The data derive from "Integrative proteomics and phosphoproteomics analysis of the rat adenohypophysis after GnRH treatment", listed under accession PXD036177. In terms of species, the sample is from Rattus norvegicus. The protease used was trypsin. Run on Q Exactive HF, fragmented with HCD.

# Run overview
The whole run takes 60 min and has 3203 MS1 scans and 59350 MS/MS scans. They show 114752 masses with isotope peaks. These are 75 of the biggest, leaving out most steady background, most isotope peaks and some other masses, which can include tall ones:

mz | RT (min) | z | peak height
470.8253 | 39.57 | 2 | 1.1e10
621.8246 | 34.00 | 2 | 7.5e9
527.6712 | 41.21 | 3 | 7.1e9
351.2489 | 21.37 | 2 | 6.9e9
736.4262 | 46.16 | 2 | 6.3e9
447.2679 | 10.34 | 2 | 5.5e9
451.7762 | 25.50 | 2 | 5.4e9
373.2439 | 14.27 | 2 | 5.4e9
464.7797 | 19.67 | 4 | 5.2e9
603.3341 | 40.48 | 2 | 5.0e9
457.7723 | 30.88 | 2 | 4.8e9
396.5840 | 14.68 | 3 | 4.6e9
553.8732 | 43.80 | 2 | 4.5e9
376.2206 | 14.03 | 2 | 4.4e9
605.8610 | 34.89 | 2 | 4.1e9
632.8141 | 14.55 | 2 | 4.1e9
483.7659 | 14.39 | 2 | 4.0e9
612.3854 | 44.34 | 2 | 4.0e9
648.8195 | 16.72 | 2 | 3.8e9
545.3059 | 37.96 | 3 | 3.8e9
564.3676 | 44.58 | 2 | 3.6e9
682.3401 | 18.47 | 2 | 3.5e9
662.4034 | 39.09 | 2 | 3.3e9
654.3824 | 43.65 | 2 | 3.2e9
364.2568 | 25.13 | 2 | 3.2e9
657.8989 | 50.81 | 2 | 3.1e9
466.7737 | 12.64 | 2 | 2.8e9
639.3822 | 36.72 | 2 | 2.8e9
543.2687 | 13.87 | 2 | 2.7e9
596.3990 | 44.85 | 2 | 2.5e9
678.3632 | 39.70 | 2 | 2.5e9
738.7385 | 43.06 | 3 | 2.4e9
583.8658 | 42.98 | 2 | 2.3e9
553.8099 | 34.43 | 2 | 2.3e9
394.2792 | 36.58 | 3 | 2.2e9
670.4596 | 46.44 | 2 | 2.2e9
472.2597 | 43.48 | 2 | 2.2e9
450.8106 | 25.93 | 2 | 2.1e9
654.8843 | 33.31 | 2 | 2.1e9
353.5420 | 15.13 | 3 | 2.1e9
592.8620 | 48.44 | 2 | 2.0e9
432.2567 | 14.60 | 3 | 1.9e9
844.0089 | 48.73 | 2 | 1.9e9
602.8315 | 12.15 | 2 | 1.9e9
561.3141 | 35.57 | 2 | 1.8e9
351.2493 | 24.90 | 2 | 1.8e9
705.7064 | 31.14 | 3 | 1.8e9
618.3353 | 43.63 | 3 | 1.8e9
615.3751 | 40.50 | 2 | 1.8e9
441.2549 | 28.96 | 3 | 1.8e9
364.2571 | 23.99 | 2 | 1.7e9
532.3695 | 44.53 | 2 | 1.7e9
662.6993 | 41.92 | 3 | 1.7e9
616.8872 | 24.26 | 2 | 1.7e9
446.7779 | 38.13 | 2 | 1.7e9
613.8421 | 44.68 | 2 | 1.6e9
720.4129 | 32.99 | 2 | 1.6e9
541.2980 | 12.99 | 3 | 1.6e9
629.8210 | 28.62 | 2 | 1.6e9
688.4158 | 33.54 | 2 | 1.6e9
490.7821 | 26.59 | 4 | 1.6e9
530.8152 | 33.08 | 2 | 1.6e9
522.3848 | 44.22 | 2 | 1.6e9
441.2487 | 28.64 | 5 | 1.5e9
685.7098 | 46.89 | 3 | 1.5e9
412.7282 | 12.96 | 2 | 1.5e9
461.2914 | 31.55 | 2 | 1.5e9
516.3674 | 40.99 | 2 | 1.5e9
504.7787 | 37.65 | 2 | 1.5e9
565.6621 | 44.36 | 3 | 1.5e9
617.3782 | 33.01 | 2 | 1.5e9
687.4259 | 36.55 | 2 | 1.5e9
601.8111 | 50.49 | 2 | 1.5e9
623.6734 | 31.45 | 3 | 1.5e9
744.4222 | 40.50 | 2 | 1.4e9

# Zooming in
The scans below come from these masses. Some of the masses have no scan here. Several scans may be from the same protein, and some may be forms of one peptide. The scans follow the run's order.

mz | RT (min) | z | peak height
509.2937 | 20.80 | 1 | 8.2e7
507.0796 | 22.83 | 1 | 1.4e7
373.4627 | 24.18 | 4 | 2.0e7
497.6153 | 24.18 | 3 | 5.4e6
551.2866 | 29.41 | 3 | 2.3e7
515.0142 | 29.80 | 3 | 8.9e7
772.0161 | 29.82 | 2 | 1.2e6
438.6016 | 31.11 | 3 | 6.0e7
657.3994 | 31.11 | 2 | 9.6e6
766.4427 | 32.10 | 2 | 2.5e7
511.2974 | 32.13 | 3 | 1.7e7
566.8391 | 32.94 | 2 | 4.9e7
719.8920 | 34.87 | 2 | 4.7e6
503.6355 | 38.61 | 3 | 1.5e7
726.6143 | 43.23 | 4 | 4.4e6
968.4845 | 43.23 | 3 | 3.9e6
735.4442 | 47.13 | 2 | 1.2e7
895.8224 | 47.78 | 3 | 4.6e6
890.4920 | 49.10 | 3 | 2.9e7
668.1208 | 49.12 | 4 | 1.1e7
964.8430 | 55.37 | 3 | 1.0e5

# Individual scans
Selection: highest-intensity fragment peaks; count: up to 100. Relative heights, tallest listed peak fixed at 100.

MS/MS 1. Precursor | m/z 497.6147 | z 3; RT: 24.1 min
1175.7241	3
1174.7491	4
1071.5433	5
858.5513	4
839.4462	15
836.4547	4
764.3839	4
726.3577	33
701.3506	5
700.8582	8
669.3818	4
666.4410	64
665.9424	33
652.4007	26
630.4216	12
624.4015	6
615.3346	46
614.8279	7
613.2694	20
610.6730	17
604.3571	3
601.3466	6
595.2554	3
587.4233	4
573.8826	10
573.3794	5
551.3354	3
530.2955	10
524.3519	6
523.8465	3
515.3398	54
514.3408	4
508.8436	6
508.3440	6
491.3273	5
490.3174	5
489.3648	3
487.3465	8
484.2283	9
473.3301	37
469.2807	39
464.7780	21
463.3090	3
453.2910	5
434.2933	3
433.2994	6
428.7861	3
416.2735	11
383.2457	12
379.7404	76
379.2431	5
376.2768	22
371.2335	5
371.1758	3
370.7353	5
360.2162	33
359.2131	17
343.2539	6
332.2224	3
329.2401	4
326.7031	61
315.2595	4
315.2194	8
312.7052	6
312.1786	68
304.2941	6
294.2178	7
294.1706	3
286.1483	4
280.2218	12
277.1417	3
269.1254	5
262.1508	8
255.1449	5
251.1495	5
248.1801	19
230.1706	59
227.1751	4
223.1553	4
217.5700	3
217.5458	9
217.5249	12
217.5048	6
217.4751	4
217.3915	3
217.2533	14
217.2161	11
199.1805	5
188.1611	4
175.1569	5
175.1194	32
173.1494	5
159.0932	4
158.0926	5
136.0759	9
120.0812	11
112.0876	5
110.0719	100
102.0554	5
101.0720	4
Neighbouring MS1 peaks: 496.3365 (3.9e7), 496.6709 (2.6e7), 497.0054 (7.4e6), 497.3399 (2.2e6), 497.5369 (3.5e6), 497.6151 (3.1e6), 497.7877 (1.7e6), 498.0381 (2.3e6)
First choice: [TMT6plex]-VSVHIIEGDHR
Confidence: very high, 99%
From: Fatty acid synthase (Fasn, P12785)
Marked peaks:
110.07,imm H
312.18,y2
326.70,b4++
230.17,cleaved tag
515.34,b3
726.36,y6
175.12,y1
652.40,b4
613.27,y5
839.45,y7
383.25,b5++
416.27,b2
484.23,y4
487.35,a3
624.40,a4
112.09,imm R-NH3
102.06,imm E
158.09,y1-NH3
329.24,b1
294.17,y2-H2O
595.26,y5-H2O

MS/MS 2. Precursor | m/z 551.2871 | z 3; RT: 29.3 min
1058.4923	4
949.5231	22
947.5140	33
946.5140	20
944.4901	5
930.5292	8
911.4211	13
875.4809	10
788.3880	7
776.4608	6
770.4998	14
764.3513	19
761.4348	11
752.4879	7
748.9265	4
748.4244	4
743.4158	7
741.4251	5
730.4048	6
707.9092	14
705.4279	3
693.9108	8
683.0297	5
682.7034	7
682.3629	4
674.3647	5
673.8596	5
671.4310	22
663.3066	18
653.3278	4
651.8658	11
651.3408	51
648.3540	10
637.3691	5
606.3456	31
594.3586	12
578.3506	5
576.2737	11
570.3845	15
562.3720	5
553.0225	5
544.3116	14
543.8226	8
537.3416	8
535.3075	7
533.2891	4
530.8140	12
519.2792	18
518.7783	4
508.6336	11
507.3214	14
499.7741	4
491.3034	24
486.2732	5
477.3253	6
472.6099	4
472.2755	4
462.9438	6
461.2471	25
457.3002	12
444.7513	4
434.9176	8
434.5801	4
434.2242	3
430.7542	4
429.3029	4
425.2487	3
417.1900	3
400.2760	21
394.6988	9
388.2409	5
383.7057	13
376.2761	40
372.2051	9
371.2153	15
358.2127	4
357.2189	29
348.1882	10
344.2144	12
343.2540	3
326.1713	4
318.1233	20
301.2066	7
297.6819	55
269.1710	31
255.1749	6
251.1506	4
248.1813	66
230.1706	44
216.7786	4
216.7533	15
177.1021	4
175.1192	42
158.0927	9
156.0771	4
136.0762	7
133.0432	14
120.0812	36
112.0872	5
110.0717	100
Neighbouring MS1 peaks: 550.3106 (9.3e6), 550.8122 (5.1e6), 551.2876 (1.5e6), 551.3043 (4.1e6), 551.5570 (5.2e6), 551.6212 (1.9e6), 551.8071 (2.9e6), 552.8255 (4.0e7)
First choice: [TMT6plex]-AVHGFFTSN[Deamidated]NATR
Confidence: very high, 98%
From: 26S proteasome non-ATPase regulatory subunit 3 (Psmd3, A6HIT6)
Marked peaks:
110.07,imm H
297.68,b4++
230.17,cleaved tag
175.12,y1
120.08,imm F
269.17,b3++
461.25,y4
400.28,b2
764.35,y7
663.31,y6
371.22,b5++
911.42,y8
594.36,b4
576.27,y5
158.09,y1-NH3
301.21,b1
112.09,imm R-NH3
486.27,b7-H2O++
741.43,b5
1058.49,y9
444.75,b6++
653.33,b10++

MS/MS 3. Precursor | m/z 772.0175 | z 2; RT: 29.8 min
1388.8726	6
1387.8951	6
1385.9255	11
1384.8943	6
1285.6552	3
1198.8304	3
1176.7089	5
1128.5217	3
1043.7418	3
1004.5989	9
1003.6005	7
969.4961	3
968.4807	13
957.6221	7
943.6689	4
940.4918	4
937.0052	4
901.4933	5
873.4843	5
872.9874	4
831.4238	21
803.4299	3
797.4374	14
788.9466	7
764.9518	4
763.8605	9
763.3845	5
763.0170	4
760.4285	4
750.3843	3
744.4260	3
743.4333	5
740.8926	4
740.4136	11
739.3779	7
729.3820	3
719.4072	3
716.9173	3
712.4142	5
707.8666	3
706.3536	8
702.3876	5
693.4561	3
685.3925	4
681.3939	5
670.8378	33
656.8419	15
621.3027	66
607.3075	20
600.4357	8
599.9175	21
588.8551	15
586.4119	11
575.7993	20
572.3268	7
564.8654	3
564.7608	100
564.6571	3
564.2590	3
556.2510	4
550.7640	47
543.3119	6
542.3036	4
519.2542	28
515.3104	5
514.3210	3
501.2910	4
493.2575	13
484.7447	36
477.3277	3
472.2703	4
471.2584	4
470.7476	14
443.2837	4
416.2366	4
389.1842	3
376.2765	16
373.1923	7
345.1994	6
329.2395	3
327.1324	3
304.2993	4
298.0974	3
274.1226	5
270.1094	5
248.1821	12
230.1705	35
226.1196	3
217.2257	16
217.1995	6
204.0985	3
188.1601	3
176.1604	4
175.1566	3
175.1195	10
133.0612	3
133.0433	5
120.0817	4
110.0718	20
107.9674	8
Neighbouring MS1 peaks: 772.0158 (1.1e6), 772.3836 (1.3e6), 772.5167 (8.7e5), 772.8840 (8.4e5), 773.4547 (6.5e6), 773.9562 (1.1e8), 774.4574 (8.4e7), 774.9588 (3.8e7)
First choice: [TMT6plex]-DGVVK[TMT6plex]PLK[TMT6plex]
Confidence: high, 90%
From: Fatty acid synthase (Fasn, P12785)
Marked peaks:
230.17,cleaved tag
599.92,y7++
376.28,y1
586.41,y3
957.62,b5
345.20,b1
501.29,b3
943.67,y4
763.02,precursor-H2O++
1198.83,y7

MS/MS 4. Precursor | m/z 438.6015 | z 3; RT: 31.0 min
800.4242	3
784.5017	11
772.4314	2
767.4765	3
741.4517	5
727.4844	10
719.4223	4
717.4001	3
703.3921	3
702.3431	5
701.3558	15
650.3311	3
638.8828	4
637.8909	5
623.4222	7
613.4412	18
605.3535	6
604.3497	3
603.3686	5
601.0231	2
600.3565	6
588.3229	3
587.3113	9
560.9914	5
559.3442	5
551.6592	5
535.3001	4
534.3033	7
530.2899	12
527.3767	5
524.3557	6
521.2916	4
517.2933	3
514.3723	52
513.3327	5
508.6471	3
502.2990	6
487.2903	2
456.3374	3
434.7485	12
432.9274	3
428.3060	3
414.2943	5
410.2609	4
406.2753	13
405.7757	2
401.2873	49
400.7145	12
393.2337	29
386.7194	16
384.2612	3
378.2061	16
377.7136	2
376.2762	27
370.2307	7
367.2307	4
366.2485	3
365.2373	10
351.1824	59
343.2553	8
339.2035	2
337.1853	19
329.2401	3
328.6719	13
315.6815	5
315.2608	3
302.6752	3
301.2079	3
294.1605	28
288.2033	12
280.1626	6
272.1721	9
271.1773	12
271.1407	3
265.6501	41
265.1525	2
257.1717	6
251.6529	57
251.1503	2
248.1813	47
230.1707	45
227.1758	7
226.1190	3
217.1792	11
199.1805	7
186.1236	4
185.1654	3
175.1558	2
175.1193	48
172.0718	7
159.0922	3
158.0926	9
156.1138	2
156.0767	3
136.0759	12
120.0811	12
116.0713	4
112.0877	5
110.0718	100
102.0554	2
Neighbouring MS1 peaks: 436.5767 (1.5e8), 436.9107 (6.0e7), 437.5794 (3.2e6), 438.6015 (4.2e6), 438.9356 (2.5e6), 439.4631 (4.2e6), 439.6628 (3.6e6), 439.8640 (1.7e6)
First choice: [TMT6plex]-YHGNVILLR
Confidence: very high, 99%
From: Fatty acid synthase (Fasn, P12785)
Marked peaks:
110.07,imm H
351.18,b4++
514.37,y4
401.29,y3
175.12,y1
230.17,cleaved tag
265.65,b2++
393.23,b1
294.16,b3++
613.44,y5
701.36,b4
530.29,b2
288.20,y2
400.71,b5++
136.08,imm Y
271.18,y2-NH3
784.50,y7
365.24,a1
727.48,y6
587.31,b3
158.09,y1-NH3
199.18,IL-CO internal
227.18,IL internal
172.07,GN internal
502.30,a2
112.09,imm R-NH3
800.42,b5
384.26,y3-NH3
271.14,GNV internal
432.93,precursor-NH3+++
767.48,y7-NH3
772.43,a5

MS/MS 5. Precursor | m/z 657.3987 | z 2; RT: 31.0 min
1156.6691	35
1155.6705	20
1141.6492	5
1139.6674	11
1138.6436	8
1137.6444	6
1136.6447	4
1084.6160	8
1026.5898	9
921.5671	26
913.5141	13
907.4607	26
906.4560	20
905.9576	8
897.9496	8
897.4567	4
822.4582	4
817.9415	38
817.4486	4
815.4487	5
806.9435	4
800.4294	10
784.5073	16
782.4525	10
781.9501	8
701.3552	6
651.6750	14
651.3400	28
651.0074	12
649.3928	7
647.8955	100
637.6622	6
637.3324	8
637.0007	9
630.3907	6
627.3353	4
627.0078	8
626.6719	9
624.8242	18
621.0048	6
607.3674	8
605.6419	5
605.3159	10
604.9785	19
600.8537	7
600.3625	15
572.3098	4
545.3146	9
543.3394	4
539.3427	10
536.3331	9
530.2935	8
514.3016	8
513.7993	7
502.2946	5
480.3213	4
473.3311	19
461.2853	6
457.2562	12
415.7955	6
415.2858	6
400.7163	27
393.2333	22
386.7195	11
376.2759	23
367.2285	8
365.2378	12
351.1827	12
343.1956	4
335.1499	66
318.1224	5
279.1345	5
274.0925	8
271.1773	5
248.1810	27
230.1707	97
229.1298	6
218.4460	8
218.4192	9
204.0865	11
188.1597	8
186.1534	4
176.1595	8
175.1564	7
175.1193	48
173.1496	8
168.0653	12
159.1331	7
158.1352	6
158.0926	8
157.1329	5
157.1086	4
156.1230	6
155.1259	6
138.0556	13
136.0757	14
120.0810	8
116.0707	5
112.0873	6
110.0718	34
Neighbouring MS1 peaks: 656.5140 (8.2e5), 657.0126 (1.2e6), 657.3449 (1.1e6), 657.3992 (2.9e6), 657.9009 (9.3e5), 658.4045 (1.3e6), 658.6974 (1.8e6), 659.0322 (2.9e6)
Same neutral mass as scan 4, at another charge and at about the same time. Shared peaks include that scan's b1, b2, b4, b4++, b5, b5++, y1 and y7.
First choice: [TMT6plex]-YHGNVILLR
Confidence: very high, 99%
From: Fatty acid synthase (Fasn, P12785)
Marked peaks:
230.17,cleaved tag
175.12,y1
110.07,imm H
400.72,b5++
921.57,y8
393.23,b1
784.51,y7
136.08,imm Y
913.51,b6
457.26,b6++
365.24,a1
351.18,b4++
1139.67,b8
800.43,b5
1026.59,b7
514.30,b7++ isotope
530.29,b2
158.09,y1-NH3
513.80,b7++
701.36,b4
461.29,y8++
112.09,imm R-NH3
502.29,a2
271.18,y2-NH3
157.11,y1-H2O

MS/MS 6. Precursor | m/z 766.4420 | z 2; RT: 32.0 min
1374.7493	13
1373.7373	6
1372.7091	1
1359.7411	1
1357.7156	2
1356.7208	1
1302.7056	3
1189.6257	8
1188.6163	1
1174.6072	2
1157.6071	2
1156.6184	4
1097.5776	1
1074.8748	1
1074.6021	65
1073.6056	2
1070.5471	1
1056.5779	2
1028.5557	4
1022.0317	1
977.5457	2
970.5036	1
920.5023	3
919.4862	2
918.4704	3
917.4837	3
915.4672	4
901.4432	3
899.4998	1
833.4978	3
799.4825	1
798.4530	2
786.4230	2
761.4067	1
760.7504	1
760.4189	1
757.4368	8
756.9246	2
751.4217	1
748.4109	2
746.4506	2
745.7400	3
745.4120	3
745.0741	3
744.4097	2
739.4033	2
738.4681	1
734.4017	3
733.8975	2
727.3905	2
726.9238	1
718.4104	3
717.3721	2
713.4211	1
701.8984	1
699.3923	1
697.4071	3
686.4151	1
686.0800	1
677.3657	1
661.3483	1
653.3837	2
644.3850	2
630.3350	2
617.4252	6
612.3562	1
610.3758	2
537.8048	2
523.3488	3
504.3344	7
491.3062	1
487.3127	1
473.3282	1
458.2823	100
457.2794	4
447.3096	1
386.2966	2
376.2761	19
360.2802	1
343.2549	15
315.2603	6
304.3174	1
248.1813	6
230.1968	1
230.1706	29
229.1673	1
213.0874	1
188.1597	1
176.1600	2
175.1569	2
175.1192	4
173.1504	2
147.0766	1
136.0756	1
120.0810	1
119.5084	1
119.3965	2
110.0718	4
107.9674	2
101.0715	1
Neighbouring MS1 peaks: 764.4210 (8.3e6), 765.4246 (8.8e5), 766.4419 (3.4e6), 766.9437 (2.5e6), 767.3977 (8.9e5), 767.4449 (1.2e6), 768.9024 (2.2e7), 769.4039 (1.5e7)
First choice: [TMT6plex]-LDPGSSELQK[TMT6plex]
Confidence: very high, 99%
From: Fatty acid synthase (Fasn, P12785)
Marked peaks:
458.28,b2
1074.60,y8
230.17,cleaved tag
376.28,y1
343.25,b1
1189.63,y9
757.44,precursor-H2O++
504.33,y2
315.26,a1
617.43,y3
1156.62,b9
1028.56,b8
915.47,b7
833.50,y5
977.55,y7
537.80,y8++
1056.58,y8-H2O
786.42,b6
746.45,y4
487.31,y2-NH3
101.07,imm Q
699.39,b5
612.36,b4
213.09,DP internal
Likely also present: [TMT6plex]-SPESPSSPVSSETTSSFK[TMT6plex] [z=3] - y2 523.35, y3 610.38, b4 630.34, y4 697.41, y5 798.45, y6 899.50, b7 901.44, b9 1097.58

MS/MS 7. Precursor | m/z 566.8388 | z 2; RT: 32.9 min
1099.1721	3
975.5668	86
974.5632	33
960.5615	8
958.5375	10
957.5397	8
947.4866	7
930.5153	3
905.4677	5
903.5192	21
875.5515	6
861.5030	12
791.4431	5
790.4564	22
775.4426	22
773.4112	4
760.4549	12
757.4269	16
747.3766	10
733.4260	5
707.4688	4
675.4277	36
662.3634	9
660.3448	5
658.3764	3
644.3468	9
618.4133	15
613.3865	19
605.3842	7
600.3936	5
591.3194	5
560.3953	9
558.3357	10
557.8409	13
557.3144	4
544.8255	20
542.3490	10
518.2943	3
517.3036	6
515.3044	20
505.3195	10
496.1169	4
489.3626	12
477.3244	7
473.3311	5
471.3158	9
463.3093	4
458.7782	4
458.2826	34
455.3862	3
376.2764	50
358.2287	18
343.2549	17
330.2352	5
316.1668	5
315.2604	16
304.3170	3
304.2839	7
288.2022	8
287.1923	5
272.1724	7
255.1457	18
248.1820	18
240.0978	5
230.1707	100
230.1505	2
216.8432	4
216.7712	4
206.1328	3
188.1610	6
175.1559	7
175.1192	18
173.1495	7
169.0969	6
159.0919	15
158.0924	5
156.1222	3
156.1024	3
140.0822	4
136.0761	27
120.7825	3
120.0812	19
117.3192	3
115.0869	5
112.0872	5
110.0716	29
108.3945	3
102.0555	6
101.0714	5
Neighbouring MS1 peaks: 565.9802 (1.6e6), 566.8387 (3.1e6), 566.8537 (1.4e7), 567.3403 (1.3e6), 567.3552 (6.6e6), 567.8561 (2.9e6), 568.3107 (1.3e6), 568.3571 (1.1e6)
First choice: [TMT6plex]-QLAAFTPR
Confidence: very high, 99%
From: Transmembrane protein 201 (Tmem201, D3ZBW3)
Marked peaks:
230.17,cleaved tag
775.44,y7
613.39,b4
120.08,imm F
255.15,y2-NH3
358.23,b1
175.12,y1
757.43,y7-H2O
557.84,precursor-H2O++
861.50,b6
760.45,b5
542.35,b3
662.36,y6
471.32,b2
644.35,y6-H2O
272.17,y2
330.24,a1
158.09,y1-NH3
112.09,imm R-NH3
101.07,imm Q
591.32,y5

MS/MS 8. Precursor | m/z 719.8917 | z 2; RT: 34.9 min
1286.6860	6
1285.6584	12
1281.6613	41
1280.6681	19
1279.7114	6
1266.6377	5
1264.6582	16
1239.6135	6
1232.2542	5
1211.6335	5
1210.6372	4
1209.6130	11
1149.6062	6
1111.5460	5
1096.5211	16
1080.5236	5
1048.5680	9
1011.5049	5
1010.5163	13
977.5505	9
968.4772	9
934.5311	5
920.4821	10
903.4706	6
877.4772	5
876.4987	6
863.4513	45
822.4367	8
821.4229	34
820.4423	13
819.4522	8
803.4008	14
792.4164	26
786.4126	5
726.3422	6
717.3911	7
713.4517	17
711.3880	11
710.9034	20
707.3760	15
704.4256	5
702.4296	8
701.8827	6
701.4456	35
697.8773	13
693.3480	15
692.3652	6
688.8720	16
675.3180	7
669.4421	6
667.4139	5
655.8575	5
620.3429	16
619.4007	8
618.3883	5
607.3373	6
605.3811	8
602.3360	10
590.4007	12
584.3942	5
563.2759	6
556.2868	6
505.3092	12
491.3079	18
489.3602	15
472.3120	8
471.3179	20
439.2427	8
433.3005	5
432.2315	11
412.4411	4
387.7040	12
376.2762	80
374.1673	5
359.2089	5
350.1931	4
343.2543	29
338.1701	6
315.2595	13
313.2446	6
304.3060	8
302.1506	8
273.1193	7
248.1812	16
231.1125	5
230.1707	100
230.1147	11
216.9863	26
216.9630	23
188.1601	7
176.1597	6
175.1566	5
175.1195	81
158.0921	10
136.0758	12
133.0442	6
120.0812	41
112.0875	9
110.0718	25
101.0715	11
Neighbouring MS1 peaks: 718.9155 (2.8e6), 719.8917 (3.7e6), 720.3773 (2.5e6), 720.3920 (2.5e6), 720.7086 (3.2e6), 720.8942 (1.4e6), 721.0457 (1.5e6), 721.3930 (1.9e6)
First choice: [TMT6plex]-LQLEYTATDR
Confidence: very high, 99%
From: Fatty acid synthase (Fasn, P12785)
Marked peaks:
230.17,cleaved tag
175.12,y1
343.25,b1
471.32,b2
713.45,b4
1264.66,b9
1096.52,y9
315.26,a1
136.08,imm Y
711.39,precursor-NH3++
101.07,imm Q
158.09,y1-NH3
112.09,imm R-NH3
968.48,y8
1048.57,b7
977.55,b6
273.12,y2-NH3
726.34,y6
563.28,y5
876.50,b5
584.39,b3
374.17,y3-NH3

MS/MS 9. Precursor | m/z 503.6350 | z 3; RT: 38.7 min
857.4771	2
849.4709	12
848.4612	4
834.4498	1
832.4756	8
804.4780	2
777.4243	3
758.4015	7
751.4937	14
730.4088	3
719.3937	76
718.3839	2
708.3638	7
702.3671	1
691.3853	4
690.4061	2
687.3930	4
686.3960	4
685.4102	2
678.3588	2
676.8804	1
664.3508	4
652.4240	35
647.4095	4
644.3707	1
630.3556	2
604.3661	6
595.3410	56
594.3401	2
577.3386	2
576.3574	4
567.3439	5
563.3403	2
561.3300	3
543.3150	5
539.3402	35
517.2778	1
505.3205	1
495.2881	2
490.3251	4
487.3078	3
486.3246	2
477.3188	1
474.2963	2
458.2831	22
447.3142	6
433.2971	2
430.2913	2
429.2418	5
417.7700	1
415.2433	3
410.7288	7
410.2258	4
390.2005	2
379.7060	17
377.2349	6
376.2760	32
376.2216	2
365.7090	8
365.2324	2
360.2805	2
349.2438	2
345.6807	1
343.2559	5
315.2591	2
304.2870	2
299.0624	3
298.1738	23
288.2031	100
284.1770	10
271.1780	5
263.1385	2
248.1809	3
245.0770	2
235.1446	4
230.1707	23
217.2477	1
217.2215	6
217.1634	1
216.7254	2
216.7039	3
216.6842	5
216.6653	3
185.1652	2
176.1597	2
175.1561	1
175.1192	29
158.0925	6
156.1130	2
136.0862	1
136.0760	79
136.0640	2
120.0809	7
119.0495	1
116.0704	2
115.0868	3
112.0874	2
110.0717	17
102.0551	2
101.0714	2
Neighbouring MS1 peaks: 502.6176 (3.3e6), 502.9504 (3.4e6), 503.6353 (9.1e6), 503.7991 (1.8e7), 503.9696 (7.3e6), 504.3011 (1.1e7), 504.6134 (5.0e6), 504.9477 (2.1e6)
First choice: [TMT6plex]-LN[Deamidated]HYVLYK[TMT6plex]
Confidence: very high, 99%
From: 26S proteasome non-ATPase regulatory subunit 3 (Psmd3, A6HIT6)
Marked peaks:
136.08,imm Y
595.34,b3
539.34,y2
652.42,y3
376.28,y1
298.17,b3++
230.17,cleaved tag
458.28,b2
110.07,imm H
379.71,b4++
751.49,y4
758.40,b4
343.26,b1
567.34,a3
429.24,b5++
235.14,YV-CO internal
730.41,a4
857.48,b5
263.14,YV internal
430.29,a2
376.22,YVL internal
315.26,a1

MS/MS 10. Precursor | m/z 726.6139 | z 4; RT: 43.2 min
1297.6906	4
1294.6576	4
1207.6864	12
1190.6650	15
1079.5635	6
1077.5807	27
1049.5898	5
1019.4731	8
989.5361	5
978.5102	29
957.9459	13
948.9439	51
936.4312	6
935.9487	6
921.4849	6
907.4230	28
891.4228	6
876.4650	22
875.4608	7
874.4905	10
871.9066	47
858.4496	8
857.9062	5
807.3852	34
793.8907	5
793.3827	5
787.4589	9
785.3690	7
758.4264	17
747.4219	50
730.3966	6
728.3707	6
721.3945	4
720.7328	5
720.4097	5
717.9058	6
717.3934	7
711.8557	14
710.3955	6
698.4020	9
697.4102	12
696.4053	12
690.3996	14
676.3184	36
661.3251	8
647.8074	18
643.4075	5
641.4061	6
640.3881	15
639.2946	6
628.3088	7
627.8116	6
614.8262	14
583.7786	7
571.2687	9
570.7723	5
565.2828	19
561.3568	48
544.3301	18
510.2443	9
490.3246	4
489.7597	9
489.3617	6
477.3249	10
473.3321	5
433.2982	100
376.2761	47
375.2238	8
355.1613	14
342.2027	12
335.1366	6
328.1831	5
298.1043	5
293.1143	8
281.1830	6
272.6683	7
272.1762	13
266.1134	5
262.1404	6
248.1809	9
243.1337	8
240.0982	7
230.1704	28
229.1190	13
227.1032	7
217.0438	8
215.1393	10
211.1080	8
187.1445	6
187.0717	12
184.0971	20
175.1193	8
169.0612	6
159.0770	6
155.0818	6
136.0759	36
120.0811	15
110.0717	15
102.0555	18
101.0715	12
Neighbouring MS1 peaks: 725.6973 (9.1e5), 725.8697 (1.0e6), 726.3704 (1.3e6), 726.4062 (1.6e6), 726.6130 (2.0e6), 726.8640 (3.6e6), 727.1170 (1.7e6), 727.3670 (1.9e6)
First choice: [TMT6plex]-GYDYGPHFQGVYEATLEGEQGK[TMT6plex]
Confidence: very high, 99%
From: Fatty acid synthase (Fasn, P12785)
Marked peaks:
433.30,y2
948.94,b15-H2O++
747.42,y5
561.36,y3
376.28,y1
871.91,b13++
676.32,b10++
136.08,imm Y
807.39,b12++
907.42,b14++
230.17,cleaved tag
876.47,y6
565.28,b3
102.06,imm E
647.81,b9++
544.33,y3-NH3
110.07,imm H
120.08,imm F
690.40,y4
957.95,b15++
187.07,EG internal
101.07,imm Q
215.14,TL internal
510.24,b7++
858.45,y6-H2O
1019.47,b7
243.13,LE internal
293.11,YE internal
272.67,y3-NH3++
785.37,b5
583.78,b8++
169.06,EG-H2O internal
730.40,y5-NH3
187.14,TL-CO internal
281.18,y3++
159.08,EG-CO internal
155.08,GP internal
639.29,b9-NH3++

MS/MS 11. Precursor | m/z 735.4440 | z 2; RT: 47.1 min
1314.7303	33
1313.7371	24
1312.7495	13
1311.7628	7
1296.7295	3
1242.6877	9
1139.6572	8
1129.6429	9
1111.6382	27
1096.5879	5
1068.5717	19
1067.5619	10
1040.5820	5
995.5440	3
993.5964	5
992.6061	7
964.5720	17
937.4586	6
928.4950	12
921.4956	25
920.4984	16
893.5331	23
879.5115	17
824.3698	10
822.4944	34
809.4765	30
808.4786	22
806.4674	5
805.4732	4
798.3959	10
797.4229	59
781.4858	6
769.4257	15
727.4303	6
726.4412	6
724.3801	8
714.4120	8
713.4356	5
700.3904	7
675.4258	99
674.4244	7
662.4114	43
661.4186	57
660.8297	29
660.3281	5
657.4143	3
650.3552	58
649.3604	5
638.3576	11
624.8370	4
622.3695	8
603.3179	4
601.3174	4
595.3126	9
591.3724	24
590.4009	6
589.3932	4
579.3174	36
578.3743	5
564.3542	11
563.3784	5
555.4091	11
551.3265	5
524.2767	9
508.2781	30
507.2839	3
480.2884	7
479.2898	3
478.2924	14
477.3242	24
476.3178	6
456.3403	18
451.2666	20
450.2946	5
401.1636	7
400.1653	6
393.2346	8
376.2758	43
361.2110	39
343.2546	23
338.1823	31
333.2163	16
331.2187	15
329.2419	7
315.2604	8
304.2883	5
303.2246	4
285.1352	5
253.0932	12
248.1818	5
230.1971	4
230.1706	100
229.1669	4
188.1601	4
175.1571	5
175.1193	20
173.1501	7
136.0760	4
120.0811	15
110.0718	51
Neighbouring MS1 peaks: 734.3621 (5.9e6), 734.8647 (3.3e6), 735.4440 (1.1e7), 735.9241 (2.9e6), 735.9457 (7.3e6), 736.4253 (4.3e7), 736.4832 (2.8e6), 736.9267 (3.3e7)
First choice: [TMT6plex]-TFLAFPSTK[TMT6plex]
Confidence: very high, 99%
From: Globin d1 (Hbq1b, A0A1K0GGD5)
Marked peaks:
230.17,cleaved tag
661.42,y4
376.28,y1
662.41,b4
809.48,b5
591.37,b3
477.32,y2
808.48,y5
879.51,y6
120.08,imm F
331.22,b1
478.29,b2
564.35,y3
1139.66,y8
992.61,y7
781.49,a5
726.44,precursor-H2O++
563.38,a3
450.29,a2
303.22,a1
Likely also present: [TMT6plex]-MFAAFPTTK[TMT6plex] [z=2] - b2 508.28, y3 578.37, b3 579.32, b4 650.36, y4 675.43, b5 797.42, y5 822.49, y6 893.53, y7 964.57, y8 1111.64

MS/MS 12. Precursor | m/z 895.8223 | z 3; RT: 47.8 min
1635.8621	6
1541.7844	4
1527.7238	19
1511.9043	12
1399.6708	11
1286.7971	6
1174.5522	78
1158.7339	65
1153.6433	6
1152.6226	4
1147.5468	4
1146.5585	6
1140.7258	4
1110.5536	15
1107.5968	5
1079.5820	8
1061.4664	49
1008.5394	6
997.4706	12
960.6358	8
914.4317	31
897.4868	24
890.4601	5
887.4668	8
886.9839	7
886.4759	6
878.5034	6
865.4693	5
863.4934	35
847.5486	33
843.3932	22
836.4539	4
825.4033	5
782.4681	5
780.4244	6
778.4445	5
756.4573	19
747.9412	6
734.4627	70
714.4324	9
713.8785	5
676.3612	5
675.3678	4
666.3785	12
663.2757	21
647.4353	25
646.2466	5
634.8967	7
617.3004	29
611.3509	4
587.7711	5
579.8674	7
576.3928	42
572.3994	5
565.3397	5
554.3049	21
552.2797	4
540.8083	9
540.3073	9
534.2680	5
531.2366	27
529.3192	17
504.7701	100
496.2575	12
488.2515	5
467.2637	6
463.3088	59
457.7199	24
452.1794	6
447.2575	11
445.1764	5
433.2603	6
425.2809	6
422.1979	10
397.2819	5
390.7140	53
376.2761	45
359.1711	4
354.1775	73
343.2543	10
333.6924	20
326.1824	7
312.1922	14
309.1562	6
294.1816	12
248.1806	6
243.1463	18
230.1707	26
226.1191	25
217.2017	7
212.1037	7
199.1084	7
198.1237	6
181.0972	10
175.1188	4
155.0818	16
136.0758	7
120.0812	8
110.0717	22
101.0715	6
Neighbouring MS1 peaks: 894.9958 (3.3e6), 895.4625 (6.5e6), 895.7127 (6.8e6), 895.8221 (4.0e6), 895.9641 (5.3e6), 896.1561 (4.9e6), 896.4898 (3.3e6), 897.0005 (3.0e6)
First choice: [TMT6plex]-EEEPEAM[Oxidation]LPGAQPTLISAISK[TMT6plex]
Confidence: very high, 99%
From: Fatty acid synthase (Fasn, P12785)
Marked peaks:
1174.55,b8
354.18,PGAQ internal
734.46,y5
1158.73,y9
463.31,y2
1061.47,b7
376.28,y1
576.39,y3
847.55,y6
914.43,b6
617.30,b3
230.17,cleaved tag
647.44,y4
226.12,QP internal
843.39,b5
756.46,y13++
1527.72,b12
155.08,PG internal
1110.55,b8-CH4SO
312.19,PTL internal
997.47,b7-CH4SO
294.18,PTL-H2O internal
1511.90,y13
1399.67,b11
181.10,PT-H2O internal
960.64,y7
579.87,y9++
199.11,PT internal
634.90,y10-H2O++
1146.56,a8
101.07,imm Q
747.94,y13-NH3++
1286.80,y10
198.12,QP-CO internal
488.25,b2
445.18,PEAM[Oxidation] internal
552.28,PGAQPT internal
1140.73,y9-H2O

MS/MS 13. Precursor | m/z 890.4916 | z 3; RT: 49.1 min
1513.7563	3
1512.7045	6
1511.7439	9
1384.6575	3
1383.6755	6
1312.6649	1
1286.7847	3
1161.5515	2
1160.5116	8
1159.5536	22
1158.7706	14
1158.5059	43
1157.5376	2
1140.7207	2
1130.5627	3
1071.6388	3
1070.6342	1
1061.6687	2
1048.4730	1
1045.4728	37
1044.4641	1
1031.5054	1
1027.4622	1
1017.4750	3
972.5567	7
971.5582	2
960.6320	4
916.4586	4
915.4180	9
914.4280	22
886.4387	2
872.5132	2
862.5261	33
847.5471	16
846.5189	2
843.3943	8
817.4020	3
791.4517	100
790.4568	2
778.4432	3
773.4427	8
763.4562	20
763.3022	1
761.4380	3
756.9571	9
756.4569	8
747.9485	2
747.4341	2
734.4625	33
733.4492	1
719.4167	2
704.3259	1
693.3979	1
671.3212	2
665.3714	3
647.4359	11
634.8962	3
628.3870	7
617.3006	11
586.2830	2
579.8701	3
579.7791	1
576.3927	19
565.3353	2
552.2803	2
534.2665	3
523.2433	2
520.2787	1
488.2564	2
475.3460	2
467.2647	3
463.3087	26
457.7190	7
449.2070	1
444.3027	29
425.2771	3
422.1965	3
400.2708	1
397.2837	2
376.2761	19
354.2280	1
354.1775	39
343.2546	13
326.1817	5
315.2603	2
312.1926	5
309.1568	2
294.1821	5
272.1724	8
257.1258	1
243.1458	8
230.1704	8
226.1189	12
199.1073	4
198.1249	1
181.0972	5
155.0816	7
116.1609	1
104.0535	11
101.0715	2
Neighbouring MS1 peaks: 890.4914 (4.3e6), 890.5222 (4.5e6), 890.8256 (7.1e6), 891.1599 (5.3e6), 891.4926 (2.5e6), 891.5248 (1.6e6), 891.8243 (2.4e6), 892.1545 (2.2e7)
Compared with scan 12, the neutral mass is about 15.99 Da lighter. Recurring here: that scan's y3, y4, y5, y6, y7, y9++, y10 and y13++. Moved by the same mass: that scan's b7 to 1045.47, b11 to 1383.68.
First choice: [TMT6plex]-EEEPEAMLPGAQPTLISAISK[TMT6plex]
Confidence: very high, 99%
From: Fatty acid synthase (Fasn, P12785)
Marked peaks:
354.18,PGAQ internal
1045.47,b7
734.46,y5
463.31,y2
914.43,b6
576.39,y3
376.28,y1
847.55,y6
226.12,PGA internal
617.30,b3
104.05,imm M
647.44,y4
756.96,y13++ isotope
756.46,y13++
230.17,cleaved tag
843.39,b5
1383.68,b11
312.19,PTL internal
294.18,PTL-H2O internal
960.63,y7
1017.48,a7
1286.78,y10
425.28,PTLI internal
634.90,y10-H2O++
579.87,y9++
488.26,b2
552.28,PGAQPT internal
1140.72,y9-H2O
886.44,a6
101.07,imm Q
747.95,y13-NH3++
1027.46,b7-H2O
257.13,GAQ internal

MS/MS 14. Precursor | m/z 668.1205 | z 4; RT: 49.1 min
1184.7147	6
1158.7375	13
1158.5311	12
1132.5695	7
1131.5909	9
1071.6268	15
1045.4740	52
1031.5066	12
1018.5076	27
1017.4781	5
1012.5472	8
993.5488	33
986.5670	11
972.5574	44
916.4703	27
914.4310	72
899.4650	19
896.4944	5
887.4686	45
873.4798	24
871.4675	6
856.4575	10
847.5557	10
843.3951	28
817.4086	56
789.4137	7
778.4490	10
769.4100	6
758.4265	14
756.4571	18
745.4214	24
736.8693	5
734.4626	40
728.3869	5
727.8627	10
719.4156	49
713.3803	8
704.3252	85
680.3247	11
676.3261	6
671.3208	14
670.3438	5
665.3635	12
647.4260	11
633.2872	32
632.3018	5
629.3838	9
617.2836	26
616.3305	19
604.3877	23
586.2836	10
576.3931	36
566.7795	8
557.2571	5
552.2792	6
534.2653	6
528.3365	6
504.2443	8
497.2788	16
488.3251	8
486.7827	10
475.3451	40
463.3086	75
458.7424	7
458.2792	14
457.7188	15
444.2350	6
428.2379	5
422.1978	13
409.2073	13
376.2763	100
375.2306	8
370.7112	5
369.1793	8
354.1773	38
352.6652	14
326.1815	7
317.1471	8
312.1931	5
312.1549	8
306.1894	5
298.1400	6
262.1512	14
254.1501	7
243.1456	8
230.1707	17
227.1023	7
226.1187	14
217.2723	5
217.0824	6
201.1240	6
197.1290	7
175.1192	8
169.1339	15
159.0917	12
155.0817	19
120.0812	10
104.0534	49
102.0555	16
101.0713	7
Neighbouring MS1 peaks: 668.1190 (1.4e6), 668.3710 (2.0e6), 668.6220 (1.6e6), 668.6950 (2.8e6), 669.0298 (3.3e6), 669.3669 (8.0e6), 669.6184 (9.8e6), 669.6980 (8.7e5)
The same neutral mass as scan 13, at another charge and at about the same time. The peaks in common include scan 13's b6, b7, y1, y2, y3, y4, y5 and y13++.
First choice: [TMT6plex]-EEEPEAMLPGAQPTLISAISK[TMT6plex]
Confidence: very high, 99%
From: Fatty acid synthase (Fasn, P12785)
Marked peaks:
376.28,y1
463.31,y2
914.43,b6
1045.47,b7
104.05,imm M
734.46,y5
354.18,PGAQ internal
576.39,y3
843.40,b5
756.46,y13++
230.17,cleaved tag
102.06,imm E
226.12,PGA internal
1158.74,y9
647.43,y4
101.07,imm Q
298.14,PEA internal
552.28,PGAQPT internal
1017.48,a7
312.19,PTL internal

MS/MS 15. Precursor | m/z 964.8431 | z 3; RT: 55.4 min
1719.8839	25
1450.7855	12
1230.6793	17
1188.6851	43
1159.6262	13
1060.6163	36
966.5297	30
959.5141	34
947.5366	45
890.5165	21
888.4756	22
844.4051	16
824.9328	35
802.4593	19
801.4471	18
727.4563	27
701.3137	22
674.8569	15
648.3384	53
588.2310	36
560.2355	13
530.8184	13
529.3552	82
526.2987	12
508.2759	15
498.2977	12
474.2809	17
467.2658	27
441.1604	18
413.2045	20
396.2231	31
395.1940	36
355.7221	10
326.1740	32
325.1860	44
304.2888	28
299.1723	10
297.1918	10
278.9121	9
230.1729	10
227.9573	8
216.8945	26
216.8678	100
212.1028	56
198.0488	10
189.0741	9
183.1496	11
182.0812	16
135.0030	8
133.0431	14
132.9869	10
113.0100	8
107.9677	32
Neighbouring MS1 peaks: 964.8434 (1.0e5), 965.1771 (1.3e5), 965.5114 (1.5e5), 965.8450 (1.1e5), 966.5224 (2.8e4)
First choice: [TMT6plex]-LSVPTYGLQC[Carbamidomethyl]TQAAPLDSIPNLAAY
Confidence: high, 90%
From: Fatty acid synthase (Fasn, P12785)
Marked peaks:
529.36,b3
648.34,y6
947.54,b7
325.19,IPN internal
1188.69,b9
1060.62,b8
326.17,PLD internal
396.22,PNLA internal
727.46,b5
1719.88,b14
890.52,b6
413.20,PLDS internal
182.08,y1
133.04,imm C(cam)
299.17,GLQ internal

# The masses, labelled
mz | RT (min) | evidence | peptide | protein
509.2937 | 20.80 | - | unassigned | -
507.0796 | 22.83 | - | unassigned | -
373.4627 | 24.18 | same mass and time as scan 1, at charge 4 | [TMT6plex]-VSVHIIEGDHR | Fasn
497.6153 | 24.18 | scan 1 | [TMT6plex]-VSVHIIEGDHR | Fasn
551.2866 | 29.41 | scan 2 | [TMT6plex]-AVHGFFTSN[Deamidated]NATR | Psmd3
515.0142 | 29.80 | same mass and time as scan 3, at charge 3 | [TMT6plex]-DGVVK[TMT6plex]PLK[TMT6plex] | Fasn
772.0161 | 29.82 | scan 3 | [TMT6plex]-DGVVK[TMT6plex]PLK[TMT6plex] | Fasn
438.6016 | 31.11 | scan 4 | [TMT6plex]-YHGNVILLR | Fasn
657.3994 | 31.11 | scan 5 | [TMT6plex]-YHGNVILLR | Fasn
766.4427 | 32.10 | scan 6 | [TMT6plex]-LDPGSSELQK[TMT6plex] | Fasn
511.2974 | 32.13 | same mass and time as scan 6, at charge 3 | [TMT6plex]-LDPGSSELQK[TMT6plex] | Fasn
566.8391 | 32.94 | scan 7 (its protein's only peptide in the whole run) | [TMT6plex]-QLAAFTPR | Tmem201 (rests on one peptide)
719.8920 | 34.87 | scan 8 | [TMT6plex]-LQLEYTATDR | Fasn
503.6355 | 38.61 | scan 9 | [TMT6plex]-LN[Deamidated]HYVLYK[TMT6plex] | Psmd3
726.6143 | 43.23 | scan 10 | [TMT6plex]-GYDYGPHFQGVYEATLEGEQGK[TMT6plex] | Fasn
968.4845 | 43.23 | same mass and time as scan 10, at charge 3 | [TMT6plex]-GYDYGPHFQGVYEATLEGEQGK[TMT6plex] | Fasn
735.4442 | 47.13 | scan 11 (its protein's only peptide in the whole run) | [TMT6plex]-TFLAFPSTK[TMT6plex] | Hbq1b (rests on one peptide)
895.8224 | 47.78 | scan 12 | [TMT6plex]-EEEPEAM[Oxidation]LPGAQPTLISAISK[TMT6plex] | Fasn
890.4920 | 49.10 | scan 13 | [TMT6plex]-EEEPEAMLPGAQPTLISAISK[TMT6plex] | Fasn
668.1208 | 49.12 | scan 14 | [TMT6plex]-EEEPEAMLPGAQPTLISAISK[TMT6plex] | Fasn
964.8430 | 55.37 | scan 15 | [TMT6plex]-LSVPTYGLQC[Carbamidomethyl]TQAAPLDSIPNLAAY | Fasn

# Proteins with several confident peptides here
- Scans 1, 3, 4, 5, 6, 8, 10, 12, 13, 14 and 15: 8 peptides of Fatty acid synthase (Fasn, P12785). These scans cover residues 999-1020, 1261-1270, 1479-1488, 1814-1821, 1852-1872, 2258-2282, 2433-2441 and 2466-2476 of its 2505 residues.
- Scans 2 and 9: 2 peptides of 26S proteasome non-ATPase regulatory subunit 3 (Psmd3, A6HIT6). These scans cover residues 104-124 of its 530 residues.